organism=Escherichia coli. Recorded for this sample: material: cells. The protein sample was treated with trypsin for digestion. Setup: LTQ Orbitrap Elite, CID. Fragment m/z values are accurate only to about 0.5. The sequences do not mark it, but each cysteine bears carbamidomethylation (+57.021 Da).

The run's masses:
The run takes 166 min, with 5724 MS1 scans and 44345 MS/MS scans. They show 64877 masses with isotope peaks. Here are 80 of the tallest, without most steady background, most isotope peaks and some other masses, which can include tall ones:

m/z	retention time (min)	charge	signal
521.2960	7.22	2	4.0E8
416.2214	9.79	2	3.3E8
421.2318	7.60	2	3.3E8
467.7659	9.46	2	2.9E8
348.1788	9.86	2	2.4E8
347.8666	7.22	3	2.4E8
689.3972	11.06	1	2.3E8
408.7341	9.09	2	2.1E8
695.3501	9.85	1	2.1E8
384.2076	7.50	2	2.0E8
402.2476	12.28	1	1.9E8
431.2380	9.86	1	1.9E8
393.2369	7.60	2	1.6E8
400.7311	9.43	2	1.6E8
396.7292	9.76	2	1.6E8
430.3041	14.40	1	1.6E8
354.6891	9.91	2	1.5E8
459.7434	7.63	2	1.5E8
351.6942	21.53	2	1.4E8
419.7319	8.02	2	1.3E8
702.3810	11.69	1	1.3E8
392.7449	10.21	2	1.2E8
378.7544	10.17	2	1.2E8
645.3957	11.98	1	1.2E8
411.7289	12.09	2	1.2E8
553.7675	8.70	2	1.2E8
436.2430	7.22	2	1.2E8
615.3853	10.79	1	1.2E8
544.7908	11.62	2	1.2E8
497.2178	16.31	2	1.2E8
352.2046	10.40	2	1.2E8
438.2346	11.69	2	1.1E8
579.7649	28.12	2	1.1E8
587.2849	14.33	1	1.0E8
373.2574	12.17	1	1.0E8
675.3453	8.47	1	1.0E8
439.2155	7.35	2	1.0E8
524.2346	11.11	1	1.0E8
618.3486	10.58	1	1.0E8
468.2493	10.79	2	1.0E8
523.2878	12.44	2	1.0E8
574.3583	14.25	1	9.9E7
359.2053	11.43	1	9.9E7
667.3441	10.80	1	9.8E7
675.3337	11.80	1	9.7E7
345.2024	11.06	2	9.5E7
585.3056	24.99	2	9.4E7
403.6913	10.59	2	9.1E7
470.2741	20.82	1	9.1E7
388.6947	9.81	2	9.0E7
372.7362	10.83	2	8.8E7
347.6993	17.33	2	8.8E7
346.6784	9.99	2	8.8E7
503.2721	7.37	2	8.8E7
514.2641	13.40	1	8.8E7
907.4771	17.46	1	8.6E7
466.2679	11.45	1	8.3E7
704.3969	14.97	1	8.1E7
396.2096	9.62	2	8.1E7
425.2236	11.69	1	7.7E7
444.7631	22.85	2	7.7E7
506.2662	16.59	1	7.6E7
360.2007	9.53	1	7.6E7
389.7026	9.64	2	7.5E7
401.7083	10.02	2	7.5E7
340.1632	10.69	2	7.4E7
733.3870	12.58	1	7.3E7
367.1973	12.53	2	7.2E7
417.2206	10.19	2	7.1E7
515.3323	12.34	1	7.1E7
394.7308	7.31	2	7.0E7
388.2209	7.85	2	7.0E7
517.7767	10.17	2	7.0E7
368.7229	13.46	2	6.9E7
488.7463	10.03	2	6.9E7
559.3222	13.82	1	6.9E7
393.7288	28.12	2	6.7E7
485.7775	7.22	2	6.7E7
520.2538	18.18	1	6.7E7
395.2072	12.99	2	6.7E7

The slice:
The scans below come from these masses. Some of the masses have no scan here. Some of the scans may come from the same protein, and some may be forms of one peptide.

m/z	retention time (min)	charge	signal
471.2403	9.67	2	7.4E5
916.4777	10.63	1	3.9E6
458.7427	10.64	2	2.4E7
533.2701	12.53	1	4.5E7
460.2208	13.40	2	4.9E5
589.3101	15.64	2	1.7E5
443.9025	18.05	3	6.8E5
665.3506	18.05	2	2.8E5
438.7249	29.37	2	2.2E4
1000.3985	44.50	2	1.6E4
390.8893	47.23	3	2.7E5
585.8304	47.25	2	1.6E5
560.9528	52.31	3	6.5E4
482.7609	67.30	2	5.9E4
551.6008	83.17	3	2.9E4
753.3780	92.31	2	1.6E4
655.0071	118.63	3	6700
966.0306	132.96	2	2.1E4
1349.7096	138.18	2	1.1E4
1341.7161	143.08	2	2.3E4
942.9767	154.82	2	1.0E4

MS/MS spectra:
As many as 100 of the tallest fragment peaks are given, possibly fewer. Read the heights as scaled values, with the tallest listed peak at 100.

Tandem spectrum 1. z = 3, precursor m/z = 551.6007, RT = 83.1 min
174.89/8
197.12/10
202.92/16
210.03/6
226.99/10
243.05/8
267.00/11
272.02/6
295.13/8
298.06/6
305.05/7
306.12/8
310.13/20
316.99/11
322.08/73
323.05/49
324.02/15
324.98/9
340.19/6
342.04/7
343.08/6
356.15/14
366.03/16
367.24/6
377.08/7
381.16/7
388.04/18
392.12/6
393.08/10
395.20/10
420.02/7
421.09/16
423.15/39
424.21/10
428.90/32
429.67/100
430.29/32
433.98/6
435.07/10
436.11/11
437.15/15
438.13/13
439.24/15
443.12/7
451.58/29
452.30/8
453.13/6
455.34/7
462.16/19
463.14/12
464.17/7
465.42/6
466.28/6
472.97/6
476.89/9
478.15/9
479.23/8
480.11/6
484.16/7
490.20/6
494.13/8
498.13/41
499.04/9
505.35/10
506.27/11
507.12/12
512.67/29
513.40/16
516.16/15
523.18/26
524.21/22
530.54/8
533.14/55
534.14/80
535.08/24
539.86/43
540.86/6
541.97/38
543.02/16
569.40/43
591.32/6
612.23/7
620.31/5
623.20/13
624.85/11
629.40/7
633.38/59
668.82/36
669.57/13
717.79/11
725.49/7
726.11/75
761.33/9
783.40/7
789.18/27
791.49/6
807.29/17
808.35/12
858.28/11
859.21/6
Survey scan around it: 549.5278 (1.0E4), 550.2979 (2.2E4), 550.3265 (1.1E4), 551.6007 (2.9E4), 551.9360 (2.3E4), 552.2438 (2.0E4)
Interpreted peaks: 726.11 is y12^2 | 322.08 is y2 | 633.38 is y10^2 | 569.40 is y9^2 | 498.13 is b5-H2O | 668.82 is y11^2 | 512.67 is y8^2 | 462.16 is y7^2 | 388.04 is b4 | 202.92 is b2 | 516.16 is b5 | 316.99 is b3 | 478.15 is y3 | 499.04 is b5-H2O+i | 783.40 is y13^2 | 629.40 is b6 | 612.23 is b6-NH3
Candidate: SDNAQLTGLCDRFR (0.99)
From: Ribonuclease T (rnt, P66682)

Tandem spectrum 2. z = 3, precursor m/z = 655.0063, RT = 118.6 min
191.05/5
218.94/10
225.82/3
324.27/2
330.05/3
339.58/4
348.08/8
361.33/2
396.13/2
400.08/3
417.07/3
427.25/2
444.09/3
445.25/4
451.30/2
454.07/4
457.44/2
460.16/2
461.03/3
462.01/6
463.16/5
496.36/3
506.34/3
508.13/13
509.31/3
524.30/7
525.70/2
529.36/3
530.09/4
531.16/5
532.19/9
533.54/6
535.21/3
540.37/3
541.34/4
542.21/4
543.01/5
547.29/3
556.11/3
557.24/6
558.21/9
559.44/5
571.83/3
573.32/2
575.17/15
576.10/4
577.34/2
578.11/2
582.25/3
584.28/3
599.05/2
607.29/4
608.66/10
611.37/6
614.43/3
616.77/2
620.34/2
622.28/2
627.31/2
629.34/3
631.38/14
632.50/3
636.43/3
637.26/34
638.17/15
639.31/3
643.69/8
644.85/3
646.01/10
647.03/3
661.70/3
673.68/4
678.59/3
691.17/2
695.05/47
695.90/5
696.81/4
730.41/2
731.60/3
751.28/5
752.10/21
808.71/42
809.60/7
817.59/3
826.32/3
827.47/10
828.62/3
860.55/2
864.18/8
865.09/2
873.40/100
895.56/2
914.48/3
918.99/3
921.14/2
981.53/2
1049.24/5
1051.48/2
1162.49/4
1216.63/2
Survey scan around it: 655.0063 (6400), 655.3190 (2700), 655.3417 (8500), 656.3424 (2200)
Interpreted peaks: 873.40 is y16^2 | 695.05 is y13^2 | 808.71 is y15^2 | 637.26 is y12^2 | 575.17 is b5 | 508.13 is y4 | 218.94 is b2 | 558.21 is b5-NH3 | 348.08 is b3 | 864.18 is y16-H2O^2 or y16-NH3^2 | 462.01 is b4 | 751.28 is y14^2 | 576.10 is b5+i | 607.29 is y5 | 509.31 is y4+i
Candidate: SMENIDPALADKAVGYLR (0.99)
From: Multidrug resistance protein MdtK (mdtK, P58164)

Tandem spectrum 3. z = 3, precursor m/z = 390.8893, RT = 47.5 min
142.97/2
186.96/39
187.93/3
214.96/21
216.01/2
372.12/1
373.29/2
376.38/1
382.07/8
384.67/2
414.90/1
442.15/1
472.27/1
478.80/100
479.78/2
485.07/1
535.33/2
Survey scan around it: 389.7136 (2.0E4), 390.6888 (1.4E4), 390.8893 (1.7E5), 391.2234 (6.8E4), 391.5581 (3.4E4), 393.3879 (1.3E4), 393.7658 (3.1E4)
Interpreted peaks: 478.80 is y9^2 | 186.96 is a2 | 214.96 is b2 or y5^3 | 382.07 is y3-H2O | 535.33 is y10^2
Candidate: TLGADALEPKR (0.90)
From: Energy-dependent translational throttle protein EttA (ettA, P0A9W4)

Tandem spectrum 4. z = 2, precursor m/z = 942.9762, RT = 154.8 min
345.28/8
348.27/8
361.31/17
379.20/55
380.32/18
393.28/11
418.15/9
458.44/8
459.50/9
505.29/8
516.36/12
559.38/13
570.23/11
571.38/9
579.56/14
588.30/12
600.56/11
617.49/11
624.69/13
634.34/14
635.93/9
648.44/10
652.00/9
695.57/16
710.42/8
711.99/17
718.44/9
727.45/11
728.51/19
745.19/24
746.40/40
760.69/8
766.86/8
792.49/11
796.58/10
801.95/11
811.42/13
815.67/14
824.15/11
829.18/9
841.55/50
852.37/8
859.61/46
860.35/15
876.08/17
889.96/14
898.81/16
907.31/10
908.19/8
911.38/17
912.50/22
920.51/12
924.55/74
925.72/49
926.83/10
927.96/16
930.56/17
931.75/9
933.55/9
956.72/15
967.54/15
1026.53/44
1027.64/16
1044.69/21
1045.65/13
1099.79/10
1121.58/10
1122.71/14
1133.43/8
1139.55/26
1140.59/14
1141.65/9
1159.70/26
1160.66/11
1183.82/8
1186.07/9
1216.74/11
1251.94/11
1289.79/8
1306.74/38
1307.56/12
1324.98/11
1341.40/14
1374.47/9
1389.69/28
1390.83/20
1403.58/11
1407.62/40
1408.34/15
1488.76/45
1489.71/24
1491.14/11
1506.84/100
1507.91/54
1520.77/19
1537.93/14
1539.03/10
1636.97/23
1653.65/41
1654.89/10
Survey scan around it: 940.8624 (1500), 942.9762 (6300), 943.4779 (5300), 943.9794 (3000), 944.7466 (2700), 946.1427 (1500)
Interpreted peaks: 1506.84 is b14 | 379.20 is y3 | 1507.91 is b14+i | 841.55 is y7 | 859.61 is b8 | 1488.76 is b14-H2O | 1026.53 is y9 | 1653.65 is b15 | 1407.62 is b13 | 746.40 is b7 | 1306.74 is b12 | 1389.69 is b13-H2O | 1139.55 is y10 | 1159.70 is b11 | 1489.71 is b14-H2O+i | 912.50 is b9-H2O | 1044.69 is b10 | 1390.83 is b13-H2O+i | 728.51 is b7-H2O | 1520.77 is y14-NH3 | 380.32 is y3+i | 930.56 is b9 | 361.31 is y3-H2O | 1027.64 is y9+i | 1140.59 is y10+i | 579.56 is y5 | 1537.93 is y14 | 1045.65 is b10+i | 516.36 is b5 | 1307.56 is b12+i | 617.49 is b6 | 1160.66 is b11+i | 1539.03 is y14+i | 1121.58 is y10-H2O | 718.44 is a7 | 931.75 is b9+i | 348.27 is b3
Candidate: SIFPATELANDFTVFNV (0.99)
From: Ribonuclease BN (rbn, Q8XCZ0)

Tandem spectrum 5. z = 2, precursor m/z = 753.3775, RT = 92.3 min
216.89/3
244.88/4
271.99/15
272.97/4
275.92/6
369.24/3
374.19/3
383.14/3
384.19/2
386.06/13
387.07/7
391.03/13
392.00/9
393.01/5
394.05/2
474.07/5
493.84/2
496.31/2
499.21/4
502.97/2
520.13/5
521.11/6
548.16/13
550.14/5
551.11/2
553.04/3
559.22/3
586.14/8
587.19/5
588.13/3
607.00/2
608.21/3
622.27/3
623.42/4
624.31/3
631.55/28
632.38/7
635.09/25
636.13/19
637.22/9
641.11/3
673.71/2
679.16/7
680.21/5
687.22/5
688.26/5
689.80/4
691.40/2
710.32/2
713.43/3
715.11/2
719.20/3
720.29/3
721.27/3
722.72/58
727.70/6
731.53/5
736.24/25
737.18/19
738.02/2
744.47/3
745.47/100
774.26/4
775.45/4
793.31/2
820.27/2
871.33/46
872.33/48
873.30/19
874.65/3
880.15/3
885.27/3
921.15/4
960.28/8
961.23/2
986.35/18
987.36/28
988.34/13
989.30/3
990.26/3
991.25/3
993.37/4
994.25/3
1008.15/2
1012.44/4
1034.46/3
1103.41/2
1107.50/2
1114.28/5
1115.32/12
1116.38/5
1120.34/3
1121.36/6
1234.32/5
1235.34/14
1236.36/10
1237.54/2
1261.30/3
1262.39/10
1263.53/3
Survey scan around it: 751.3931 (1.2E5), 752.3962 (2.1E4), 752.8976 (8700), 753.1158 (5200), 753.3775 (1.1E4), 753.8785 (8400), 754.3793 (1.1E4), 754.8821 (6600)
Interpreted peaks: 871.33 is y8 | 631.55 is y11^2 | 635.09 is b5 | 986.35 is y9 | 271.99 is y2 | 386.06 is y3 | 392.00 is b3 | 586.14 is y5 | 520.13 is b4 | 1234.32 is b11 | 687.22 is y6 | 244.88 is b2 | 499.21 is y4 | 774.26 is y7 | 1120.34 is b10 | 216.89 is a2 | 715.11 is b6-NH3 | 502.97 is b4-NH3 | 1103.41 is b10-NH3
Candidate: MIFQDPSTSLNPR (0.99)
From: Putrescine export system ATP-binding protein SapF (sapF, P0AAH8)

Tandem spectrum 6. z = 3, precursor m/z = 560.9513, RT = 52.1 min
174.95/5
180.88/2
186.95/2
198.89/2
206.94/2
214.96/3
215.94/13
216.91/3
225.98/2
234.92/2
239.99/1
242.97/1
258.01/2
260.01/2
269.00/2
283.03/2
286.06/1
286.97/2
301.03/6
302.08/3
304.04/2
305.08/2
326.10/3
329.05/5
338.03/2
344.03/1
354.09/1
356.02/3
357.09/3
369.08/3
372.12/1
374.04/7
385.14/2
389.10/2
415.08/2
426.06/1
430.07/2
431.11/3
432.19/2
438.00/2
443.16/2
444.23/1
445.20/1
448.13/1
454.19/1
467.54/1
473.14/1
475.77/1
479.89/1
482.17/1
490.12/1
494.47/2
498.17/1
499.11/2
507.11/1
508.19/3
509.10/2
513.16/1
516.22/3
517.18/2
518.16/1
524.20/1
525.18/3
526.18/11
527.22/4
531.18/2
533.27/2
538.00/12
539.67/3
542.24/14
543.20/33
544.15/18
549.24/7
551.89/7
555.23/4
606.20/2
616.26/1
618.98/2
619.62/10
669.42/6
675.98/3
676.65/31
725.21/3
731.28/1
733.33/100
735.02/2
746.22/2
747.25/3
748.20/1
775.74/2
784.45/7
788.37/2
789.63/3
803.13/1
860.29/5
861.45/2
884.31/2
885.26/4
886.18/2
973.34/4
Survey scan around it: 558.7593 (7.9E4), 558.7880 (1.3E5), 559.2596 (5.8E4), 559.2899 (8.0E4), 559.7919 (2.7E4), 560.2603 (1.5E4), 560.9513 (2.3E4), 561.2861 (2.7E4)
Interpreted peaks: none made
Candidate: no confident match

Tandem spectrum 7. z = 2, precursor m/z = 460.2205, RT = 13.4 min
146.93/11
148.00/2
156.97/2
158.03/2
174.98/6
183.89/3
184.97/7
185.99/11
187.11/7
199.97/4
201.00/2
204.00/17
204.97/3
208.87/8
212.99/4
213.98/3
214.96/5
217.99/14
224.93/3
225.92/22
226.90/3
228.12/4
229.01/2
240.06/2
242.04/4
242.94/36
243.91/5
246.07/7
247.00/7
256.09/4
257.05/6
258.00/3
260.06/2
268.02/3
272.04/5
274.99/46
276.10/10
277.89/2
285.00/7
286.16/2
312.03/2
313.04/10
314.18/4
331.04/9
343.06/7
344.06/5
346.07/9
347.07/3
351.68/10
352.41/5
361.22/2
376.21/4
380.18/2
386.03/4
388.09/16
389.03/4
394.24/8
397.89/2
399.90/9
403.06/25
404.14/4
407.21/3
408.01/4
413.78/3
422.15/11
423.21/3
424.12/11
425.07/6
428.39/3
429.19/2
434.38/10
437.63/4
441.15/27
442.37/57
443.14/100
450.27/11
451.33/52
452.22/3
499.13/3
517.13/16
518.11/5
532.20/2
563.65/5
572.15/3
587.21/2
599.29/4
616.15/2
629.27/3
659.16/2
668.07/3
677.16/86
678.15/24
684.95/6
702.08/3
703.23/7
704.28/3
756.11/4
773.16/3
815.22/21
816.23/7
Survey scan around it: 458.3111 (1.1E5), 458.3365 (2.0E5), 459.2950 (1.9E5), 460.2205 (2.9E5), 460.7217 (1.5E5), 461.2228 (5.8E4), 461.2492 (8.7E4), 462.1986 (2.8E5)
Interpreted peaks: 677.16 is y6 | 451.33 is precursor-H2O^2 | 242.94 is b2 | 403.06 is b3 or y7^2 | 678.15 is y6+i | 225.92 is b2-NH3 | 388.09 is y4 | 517.13 is y5 | 217.99 is y2 | 146.93 is y1 | 313.04 is y3-H2O | 331.04 is y3 | 394.24 is y7-H2O^2 | 214.96 is a2 | 518.11 is y5+i | 199.97 is y2-H2O | 389.03 is y4+i | 756.11 is b7-NH3 | 386.03 is b3-NH3 | 773.16 is b7 | 499.13 is y5-H2O | 224.93 is b2-H2O | 702.08 is b6 | 659.16 is y6-H2O
Candidate: NQCEGLAK (0.99)
From: Multidrug resistance protein MdtK (mdtK, P58164)

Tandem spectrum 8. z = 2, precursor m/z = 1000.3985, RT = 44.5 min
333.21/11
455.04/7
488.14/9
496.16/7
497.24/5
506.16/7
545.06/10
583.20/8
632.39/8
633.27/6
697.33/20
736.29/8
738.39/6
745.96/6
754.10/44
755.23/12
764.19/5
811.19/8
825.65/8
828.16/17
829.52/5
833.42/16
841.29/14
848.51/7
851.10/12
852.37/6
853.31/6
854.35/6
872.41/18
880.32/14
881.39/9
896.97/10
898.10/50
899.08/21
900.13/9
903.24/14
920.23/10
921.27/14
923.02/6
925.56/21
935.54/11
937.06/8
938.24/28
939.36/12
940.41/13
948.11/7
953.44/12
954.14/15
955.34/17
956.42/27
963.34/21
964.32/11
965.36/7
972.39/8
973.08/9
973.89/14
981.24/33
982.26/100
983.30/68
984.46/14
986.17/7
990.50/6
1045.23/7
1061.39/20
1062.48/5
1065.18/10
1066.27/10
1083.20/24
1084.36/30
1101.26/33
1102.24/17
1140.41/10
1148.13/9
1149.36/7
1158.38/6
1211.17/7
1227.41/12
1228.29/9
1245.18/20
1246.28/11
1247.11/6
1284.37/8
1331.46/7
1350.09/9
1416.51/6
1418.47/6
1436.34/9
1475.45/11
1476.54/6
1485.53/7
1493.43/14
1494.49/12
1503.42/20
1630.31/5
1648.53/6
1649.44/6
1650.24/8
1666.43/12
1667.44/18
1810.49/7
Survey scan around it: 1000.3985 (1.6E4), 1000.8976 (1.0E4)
Interpreted peaks: 1101.26 is b14 | 938.24 is b13 | 1083.20 is b14-H2O | 1503.42 is b20 | 1102.24 is b14+i | 1666.43 is b21 | 939.36 is b13+i | 851.10 is b12 | 1227.41 is b16-H2O | 1475.45 is a20 | 545.06 is b8-H2O | 920.23 is b13-H2O | 488.14 is b7-H2O | 1228.29 is b16-H2O+i | 1284.37 is b17-H2O | 736.29 is a11 | 1485.53 is b20-H2O | 1331.46 is a18 | 506.16 is b7 | 1648.53 is b21-H2O | 1649.44 is b21-H2O+i | 1416.51 is b19 | 1158.38 is b15 | 764.19 is b11
Candidate: GGGGGGYGSGGSSYGSGGGSYGSGGG (0.90)
From: Keratin, type II cytoskeletal 1 (KRT1, P04264, Homo sapiens) (or a close relative), a common contaminant

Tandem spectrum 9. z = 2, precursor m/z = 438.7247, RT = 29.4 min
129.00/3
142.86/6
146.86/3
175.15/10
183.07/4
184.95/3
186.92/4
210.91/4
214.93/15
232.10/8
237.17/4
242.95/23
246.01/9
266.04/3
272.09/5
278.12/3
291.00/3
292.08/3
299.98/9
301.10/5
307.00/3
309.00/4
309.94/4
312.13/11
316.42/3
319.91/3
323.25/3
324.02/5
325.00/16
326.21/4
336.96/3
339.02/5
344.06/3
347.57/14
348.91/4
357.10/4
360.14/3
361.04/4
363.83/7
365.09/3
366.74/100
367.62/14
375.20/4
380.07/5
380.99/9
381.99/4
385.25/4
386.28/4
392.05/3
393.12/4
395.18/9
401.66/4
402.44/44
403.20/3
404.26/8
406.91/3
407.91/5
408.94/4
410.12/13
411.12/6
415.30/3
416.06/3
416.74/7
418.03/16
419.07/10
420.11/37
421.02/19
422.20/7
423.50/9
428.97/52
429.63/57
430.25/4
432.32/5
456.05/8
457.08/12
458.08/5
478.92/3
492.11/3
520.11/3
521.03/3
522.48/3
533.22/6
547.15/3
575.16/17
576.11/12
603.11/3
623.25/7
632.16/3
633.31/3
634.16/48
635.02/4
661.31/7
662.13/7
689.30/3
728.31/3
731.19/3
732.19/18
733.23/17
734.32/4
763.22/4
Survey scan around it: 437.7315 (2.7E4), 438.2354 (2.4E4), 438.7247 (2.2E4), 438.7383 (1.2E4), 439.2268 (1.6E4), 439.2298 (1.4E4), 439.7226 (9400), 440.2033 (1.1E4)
Interpreted peaks: 429.63 is precursor-H2O^2 | 175.15 is y1 | 299.98 is b3 | 246.01 is y2
Candidate: LADETTAR (0.30); LEHYTGR picked at isotope +1 (0.10)
Different peptides fit this precursor.
From: Anaerobic sulfatase-maturating enzyme homolog AslB (aslB, P25550), if the peptide is right

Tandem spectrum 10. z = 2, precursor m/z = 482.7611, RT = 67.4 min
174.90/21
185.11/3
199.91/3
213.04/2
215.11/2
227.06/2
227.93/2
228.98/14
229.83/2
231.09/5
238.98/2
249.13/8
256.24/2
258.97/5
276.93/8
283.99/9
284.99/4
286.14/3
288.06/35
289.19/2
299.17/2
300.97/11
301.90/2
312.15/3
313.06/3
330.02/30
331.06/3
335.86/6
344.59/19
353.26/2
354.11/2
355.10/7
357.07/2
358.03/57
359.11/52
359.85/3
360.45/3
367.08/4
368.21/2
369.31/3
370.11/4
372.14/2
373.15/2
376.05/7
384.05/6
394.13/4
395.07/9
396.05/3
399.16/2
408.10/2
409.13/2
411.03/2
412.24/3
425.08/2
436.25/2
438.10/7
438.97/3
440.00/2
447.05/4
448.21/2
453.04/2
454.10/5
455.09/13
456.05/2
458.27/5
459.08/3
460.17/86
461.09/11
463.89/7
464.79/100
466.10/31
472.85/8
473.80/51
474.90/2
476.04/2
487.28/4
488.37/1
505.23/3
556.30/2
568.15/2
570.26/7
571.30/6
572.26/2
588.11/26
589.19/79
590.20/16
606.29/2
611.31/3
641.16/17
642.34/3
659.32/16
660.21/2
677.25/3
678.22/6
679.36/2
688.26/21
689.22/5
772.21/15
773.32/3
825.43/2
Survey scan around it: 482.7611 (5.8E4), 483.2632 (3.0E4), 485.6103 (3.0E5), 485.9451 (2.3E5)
Interpreted peaks: 460.17 is y4 | 589.19 is y5 | 358.03 is b3-H2O | 473.80 is precursor-H2O^2 | 288.06 is y2 | 588.11 is b5-H2O | 688.26 is y6 | 174.90 is y1 | 344.59 is y6^2 | 590.20 is y5+i | 772.21 is b7-H2O | 461.09 is y4+i | 249.13 is a2 | 276.93 is b2 | 376.05 is b3 | 258.97 is b2-H2O | 689.22 is y6+i | 773.32 is b7-H2O+i | 505.23 is b4 | 677.25 is b6
Candidate: EFVETALR (0.99)
From: Ribonuclease BN (rbn, Q8XCZ0)

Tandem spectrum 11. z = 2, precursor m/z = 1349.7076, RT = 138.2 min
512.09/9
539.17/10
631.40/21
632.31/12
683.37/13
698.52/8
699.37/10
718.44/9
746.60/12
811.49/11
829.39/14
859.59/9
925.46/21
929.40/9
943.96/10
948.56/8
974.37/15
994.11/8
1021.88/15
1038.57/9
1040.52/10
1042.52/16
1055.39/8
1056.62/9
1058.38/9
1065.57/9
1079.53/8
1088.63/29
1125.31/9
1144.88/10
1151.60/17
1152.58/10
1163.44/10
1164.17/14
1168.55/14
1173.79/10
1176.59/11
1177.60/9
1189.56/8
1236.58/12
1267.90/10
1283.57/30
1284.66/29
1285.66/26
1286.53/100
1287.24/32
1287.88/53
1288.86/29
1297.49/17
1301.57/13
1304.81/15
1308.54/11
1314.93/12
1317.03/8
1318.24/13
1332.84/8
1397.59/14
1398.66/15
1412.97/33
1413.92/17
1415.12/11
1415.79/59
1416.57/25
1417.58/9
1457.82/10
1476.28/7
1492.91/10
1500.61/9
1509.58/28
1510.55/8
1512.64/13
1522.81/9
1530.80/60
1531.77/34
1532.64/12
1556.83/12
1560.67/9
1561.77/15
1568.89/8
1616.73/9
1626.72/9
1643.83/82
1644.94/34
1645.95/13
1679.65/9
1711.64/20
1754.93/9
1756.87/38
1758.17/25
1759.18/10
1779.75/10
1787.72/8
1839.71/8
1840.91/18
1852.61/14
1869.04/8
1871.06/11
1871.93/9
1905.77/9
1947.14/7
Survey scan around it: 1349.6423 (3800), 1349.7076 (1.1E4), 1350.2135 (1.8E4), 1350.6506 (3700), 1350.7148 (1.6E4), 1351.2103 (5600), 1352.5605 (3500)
Interpreted peaks: 1286.53 is y11 | 1643.83 is y14 | 1530.80 is y13 | 1415.79 is y12 | 1756.87 is y15 | 1531.77 is y13+i | 1644.94 is y14+i | 1412.97 is b13 | 1283.57 is b12 | 1088.63 is y9 | 1284.66 is b12+i | 925.46 is b9-NH3 | 631.40 is y5 | 1413.92 is b13+i | 1151.60 is b11-NH3 | 974.37 is y8 | 1398.66 is y12-NH3 | 1168.55 is b11 | 829.39 is b8 | 746.60 is y6 | 811.49 is b8-H2O | 1152.58 is b11-NH3+i | 1038.57 is b10-NH3 | 859.59 is y7 | 1189.56 is y10 | 1839.71 is b17 | 1055.39 is b10
Candidate: LLQVGGNM[Oxidation]LLLDEPTNDLDIETLR (0.99)
From: Energy-dependent translational throttle protein EttA (ettA, P0A9W4)

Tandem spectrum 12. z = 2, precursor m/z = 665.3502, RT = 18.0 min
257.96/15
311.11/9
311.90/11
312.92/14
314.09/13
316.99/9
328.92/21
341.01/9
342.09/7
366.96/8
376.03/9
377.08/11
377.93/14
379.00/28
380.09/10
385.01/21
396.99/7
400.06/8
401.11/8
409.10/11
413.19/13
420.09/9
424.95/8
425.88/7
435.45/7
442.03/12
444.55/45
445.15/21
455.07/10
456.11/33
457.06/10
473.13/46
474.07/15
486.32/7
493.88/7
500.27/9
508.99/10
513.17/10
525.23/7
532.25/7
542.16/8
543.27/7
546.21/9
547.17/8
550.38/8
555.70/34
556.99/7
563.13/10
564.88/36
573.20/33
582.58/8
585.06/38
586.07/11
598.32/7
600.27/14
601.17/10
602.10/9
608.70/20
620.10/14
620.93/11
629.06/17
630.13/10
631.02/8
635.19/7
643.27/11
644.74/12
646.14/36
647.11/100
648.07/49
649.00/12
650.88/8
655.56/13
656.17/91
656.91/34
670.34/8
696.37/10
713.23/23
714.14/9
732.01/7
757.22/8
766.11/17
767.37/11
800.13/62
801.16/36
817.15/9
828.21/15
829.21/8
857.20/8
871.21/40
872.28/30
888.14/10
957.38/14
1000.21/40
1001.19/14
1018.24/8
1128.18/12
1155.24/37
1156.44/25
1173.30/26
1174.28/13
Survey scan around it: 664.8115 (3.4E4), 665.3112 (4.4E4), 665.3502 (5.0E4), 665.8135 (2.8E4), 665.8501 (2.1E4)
Interpreted peaks: 656.17 is precursor-H2O^2 | 473.13 is y4 | 573.20 is y10^2 | 474.07 is y4+i | 600.27 is b6 | 442.03 is b4 | 513.17 is b5 | 857.20 is b8
Candidate: LAQEASQEAARR (0.99)
From: Energy-dependent translational throttle protein EttA (ettA, P0A9W4)

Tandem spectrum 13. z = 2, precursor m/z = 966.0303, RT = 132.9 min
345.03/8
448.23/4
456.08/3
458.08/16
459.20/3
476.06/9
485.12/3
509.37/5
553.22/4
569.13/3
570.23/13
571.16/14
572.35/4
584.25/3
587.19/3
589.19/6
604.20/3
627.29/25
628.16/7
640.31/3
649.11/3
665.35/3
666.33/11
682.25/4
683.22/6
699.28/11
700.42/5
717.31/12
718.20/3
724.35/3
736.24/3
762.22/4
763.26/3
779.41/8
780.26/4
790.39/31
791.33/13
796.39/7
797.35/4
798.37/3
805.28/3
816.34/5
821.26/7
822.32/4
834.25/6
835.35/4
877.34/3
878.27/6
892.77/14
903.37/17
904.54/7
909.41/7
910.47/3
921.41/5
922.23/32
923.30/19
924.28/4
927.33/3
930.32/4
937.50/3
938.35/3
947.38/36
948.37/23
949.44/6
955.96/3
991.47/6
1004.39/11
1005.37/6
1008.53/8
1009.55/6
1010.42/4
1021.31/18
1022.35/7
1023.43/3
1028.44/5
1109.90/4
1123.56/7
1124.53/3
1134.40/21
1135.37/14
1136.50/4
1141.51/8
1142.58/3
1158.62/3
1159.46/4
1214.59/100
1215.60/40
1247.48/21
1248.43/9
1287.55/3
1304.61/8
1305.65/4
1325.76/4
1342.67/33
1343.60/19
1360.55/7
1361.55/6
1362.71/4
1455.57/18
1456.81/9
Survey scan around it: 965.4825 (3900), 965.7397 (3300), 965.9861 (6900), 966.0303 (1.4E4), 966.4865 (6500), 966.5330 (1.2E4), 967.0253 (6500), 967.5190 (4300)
Interpreted peaks: 1214.59 is y11 | 1215.60 is y11+i | 1342.67 is y12 | 922.23 is y17^2 | 790.39 is y7 | 627.29 is y6 | 903.37 is y8 | 458.08 is b5-H2O | 571.16 is b6-H2O | 791.33 is y7+i | 570.23 is y5 | 717.31 is b7 | 1004.39 is y9 | 699.28 is b7-H2O | 476.06 is b5 | 345.03 is b4-H2O | 1304.61 is b12 | 1141.51 is b11 | 628.16 is y6+i | 1123.56 is b11-H2O | 909.41 is b9-H2O | 796.39 is b8-H2O | 904.54 is y8+i | 1005.37 is y9+i | 589.19 is b6 | 1028.44 is b10 | 700.42 is b7-H2O+i | 553.22 is y5-NH3 | 448.23 is a5 | 572.35 is b6-H2O+i | 1305.65 is b12+i | 927.33 is b9 | 718.20 is b7+i | 1287.55 is b12-NH3 | 1142.58 is b11+i | 459.20 is b5-H2O+i
Candidate: SMSGIIQPLTIYGPQGIR (0.99)
From: Ribonuclease BN (rbn, Q8XCZ0)

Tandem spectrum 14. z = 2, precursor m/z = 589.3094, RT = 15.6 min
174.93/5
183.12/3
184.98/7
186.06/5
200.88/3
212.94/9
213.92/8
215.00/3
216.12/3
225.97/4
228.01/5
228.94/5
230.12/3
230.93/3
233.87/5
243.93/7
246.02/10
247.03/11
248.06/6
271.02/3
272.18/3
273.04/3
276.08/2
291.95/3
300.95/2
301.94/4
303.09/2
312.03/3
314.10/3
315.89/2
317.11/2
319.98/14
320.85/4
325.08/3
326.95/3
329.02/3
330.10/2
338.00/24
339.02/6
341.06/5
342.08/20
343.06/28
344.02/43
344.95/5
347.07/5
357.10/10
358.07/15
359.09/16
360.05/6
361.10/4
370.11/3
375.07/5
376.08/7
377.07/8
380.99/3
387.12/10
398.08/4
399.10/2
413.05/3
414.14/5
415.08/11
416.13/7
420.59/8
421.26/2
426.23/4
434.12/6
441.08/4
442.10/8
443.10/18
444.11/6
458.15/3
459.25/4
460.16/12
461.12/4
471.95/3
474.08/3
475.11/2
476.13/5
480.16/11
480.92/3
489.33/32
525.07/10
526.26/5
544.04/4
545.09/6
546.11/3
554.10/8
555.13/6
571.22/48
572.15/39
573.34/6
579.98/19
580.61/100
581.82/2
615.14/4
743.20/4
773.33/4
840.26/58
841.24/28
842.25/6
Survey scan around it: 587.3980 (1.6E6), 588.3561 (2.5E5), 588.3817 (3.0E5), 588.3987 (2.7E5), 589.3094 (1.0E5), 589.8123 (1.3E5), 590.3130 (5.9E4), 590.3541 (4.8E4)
Interpreted peaks: 580.61 is precursor-H2O^2 | 840.26 is y7 | 489.33 is y8^2 | 841.24 is y7+i | 338.00 is b3 | 319.98 is b3-H2O | 525.07 is y9^2 | 183.12 is b2-H2O
Candidate: EAHPQAQLQR (0.99)
From: tRNA 5-methylaminomethyl-2-thiouridine biosynthesis bifunctional protein MnmC (mnmC, P77182)

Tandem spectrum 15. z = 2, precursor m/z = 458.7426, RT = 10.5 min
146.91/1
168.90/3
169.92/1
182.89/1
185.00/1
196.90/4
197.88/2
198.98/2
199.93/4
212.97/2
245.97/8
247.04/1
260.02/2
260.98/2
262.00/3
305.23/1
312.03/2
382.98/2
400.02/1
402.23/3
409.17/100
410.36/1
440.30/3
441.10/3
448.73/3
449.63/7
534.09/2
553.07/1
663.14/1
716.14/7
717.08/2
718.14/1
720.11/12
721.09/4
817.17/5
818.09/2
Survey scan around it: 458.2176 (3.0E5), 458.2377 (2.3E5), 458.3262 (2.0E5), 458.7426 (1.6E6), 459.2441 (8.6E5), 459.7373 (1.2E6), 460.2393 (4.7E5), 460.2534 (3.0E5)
Interpreted peaks: 409.17 is y8^2 | 720.11 is y7 | 449.63 is precursor-H2O^2 | 817.17 is y8 | 196.90 is b2 | 721.09 is y7+i | 168.90 is a2 | 534.09 is y5 | 382.98 is b4 | 818.09 is y8+i | 146.91 is y1
Candidate: VPGETQTGK (0.99)
From: Chaperone protein DnaJ (dnaJ, P08622)

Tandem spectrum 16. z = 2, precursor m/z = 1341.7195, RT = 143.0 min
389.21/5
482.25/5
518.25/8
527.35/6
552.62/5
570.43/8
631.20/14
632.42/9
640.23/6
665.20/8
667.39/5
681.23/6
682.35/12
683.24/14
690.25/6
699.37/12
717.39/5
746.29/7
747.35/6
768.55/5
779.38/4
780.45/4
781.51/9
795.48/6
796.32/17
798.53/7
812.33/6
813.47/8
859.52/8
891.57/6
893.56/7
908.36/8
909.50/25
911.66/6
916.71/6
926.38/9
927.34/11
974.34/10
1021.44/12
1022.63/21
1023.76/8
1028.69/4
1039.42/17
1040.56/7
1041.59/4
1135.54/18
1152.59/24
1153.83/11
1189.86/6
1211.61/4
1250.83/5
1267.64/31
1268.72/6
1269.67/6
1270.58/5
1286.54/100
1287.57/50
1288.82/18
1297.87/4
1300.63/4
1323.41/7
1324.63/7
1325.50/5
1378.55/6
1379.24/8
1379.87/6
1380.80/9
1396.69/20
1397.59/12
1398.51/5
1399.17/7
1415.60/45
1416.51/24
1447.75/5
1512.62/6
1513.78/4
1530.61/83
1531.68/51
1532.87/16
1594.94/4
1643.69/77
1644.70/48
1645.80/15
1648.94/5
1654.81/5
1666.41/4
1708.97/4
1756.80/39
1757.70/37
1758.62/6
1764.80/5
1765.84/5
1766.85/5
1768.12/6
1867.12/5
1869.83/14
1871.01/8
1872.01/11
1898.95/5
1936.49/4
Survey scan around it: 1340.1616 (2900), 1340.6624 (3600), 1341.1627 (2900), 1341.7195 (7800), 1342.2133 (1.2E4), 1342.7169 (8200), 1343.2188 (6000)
Against scan 11, this peptide measures about 15.98 Da lighter. Recurring here: scan 11's y6, y7, y8, y11, y12, y13, y14 and y15. Moved by the same mass: scan 11's b10 to 1039.42, b11 to 1152.59, b12 to 1267.64, b13 to 1396.69.
Interpreted peaks: 1286.54 is y11 | 1530.61 is y13 | 1643.69 is y14 | 1531.68 is y13+i | 1287.57 is y11+i | 1644.70 is y14+i | 1415.60 is y12 | 1756.80 is y15 | 1757.70 is y15+i | 1267.64 is b12 | 909.50 is b9-NH3 | 1416.51 is y12+i | 1152.59 is b11 | 1396.69 is b13 | 1135.54 is b11-NH3 | 796.32 is b8-NH3 | 1039.42 is b10 | 1869.83 is y16 | 631.20 is y5 | 699.37 is y12-H2O^2 | 1021.44 is b10-H2O | 682.35 is b7 | 974.34 is y8 | 926.38 is b9 | 908.36 is b9-H2O | 813.47 is y14-H2O^2 or b8 | 665.20 is b7-NH3 | 1871.01 is y16+i | 859.52 is y7 | 518.25 is y4 | 746.29 is y6 | 1040.56 is b10+i | 1378.55 is b13-H2O | 1268.72 is b12+i | 1512.62 is y13-H2O | 389.21 is y3 | 1513.78 is y13-H2O+i
Candidate: LLQVGGNMLLLDEPTNDLDIETLR (0.90)
From: Energy-dependent translational throttle protein EttA (ettA, P0A9W4)

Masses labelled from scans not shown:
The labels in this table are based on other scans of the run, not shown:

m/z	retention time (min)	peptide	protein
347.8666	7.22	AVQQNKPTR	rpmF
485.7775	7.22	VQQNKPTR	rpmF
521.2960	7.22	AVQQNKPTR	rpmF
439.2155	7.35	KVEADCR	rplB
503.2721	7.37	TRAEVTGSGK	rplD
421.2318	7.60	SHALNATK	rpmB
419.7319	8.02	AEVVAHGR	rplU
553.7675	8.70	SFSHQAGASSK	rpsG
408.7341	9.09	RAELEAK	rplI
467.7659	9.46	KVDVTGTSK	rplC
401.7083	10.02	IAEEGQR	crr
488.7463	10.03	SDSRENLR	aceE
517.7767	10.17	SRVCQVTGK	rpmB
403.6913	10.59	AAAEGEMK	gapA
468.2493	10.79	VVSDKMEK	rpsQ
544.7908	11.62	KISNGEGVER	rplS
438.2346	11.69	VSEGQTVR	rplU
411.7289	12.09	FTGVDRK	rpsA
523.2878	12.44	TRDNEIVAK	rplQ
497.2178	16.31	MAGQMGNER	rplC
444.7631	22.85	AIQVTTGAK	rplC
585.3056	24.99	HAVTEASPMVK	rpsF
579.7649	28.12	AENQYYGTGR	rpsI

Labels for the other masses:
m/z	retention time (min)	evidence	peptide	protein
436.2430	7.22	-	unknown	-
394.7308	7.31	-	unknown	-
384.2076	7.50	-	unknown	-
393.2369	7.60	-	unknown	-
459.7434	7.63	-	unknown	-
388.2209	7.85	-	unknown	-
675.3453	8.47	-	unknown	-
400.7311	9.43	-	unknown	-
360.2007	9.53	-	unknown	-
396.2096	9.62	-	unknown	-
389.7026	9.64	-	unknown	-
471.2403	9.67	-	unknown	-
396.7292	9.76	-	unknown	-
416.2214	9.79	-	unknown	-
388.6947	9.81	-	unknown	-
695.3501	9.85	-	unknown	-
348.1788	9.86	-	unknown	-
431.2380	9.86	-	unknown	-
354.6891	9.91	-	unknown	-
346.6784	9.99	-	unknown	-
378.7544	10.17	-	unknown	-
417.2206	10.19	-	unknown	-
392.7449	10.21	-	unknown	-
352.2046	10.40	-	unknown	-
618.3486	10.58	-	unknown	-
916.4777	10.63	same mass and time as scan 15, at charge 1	VPGETQTGK	dnaJ
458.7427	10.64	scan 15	VPGETQTGK	dnaJ
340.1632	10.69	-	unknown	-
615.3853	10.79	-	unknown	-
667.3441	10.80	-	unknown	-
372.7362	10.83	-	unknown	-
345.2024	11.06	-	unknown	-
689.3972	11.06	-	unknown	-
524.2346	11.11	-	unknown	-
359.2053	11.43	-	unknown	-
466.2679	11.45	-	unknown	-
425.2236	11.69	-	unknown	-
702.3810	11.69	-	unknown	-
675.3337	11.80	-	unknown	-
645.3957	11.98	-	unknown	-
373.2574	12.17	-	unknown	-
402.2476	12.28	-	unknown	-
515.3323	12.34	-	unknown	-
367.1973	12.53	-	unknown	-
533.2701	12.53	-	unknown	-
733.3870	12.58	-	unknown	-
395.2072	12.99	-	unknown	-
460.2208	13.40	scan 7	NQCEGLAK	mdtK
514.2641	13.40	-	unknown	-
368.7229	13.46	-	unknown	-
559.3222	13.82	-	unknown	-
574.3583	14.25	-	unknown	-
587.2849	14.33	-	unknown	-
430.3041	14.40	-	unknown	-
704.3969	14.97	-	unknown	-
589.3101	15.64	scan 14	EAHPQAQLQR	mnmC
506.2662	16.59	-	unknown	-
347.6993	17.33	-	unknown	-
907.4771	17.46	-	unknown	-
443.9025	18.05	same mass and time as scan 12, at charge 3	LAQEASQEAARR	ettA
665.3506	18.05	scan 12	LAQEASQEAARR	ettA
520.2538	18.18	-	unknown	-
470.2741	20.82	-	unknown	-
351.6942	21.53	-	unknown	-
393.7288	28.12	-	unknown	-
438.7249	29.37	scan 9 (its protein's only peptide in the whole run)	LADETTAR (only a guess)	aslB, if the peptide is right (rests on one peptide)
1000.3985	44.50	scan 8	GGGGGGYGSGGSSYGSGGGSYGSGGG	KRT1 of Homo sapiens (or a close relative), a contaminant
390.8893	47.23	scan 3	TLGADALEPKR	ettA
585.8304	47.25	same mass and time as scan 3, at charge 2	TLGADALEPKR	ettA
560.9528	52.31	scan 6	unknown	-
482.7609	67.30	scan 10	EFVETALR	rbn
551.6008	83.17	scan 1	SDNAQLTGLCDRFR	rnt
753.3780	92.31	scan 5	MIFQDPSTSLNPR	sapF
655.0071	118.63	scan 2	SMENIDPALADKAVGYLR	mdtK
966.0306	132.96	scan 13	SMSGIIQPLTIYGPQGIR	rbn
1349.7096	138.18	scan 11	LLQVGGNM[Oxidation]LLLDEPTNDLDIETLR	ettA
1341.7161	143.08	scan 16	LLQVGGNMLLLDEPTNDLDIETLR	ettA
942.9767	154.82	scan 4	SIFPATELANDFTVFNV	rbn

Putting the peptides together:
- Scans 2 and 7: 2 peptides of Multidrug resistance protein MdtK (mdtK, P58164). These scans cover residues 115-132 and 149-156 of its 457 residues.
- Scans 3, 11, 12 and 16: 3 peptides of Energy-dependent translational throttle protein EttA (ettA, P0A9W4). These scans cover residues 255-266, 458-481 and 537-547 of its 555 residues.
- Scans 4, 10 and 13: 3 peptides of Ribonuclease BN (rbn, Q8XCZ0). These scans cover residues 81-106 and 289-305 of its 305 residues.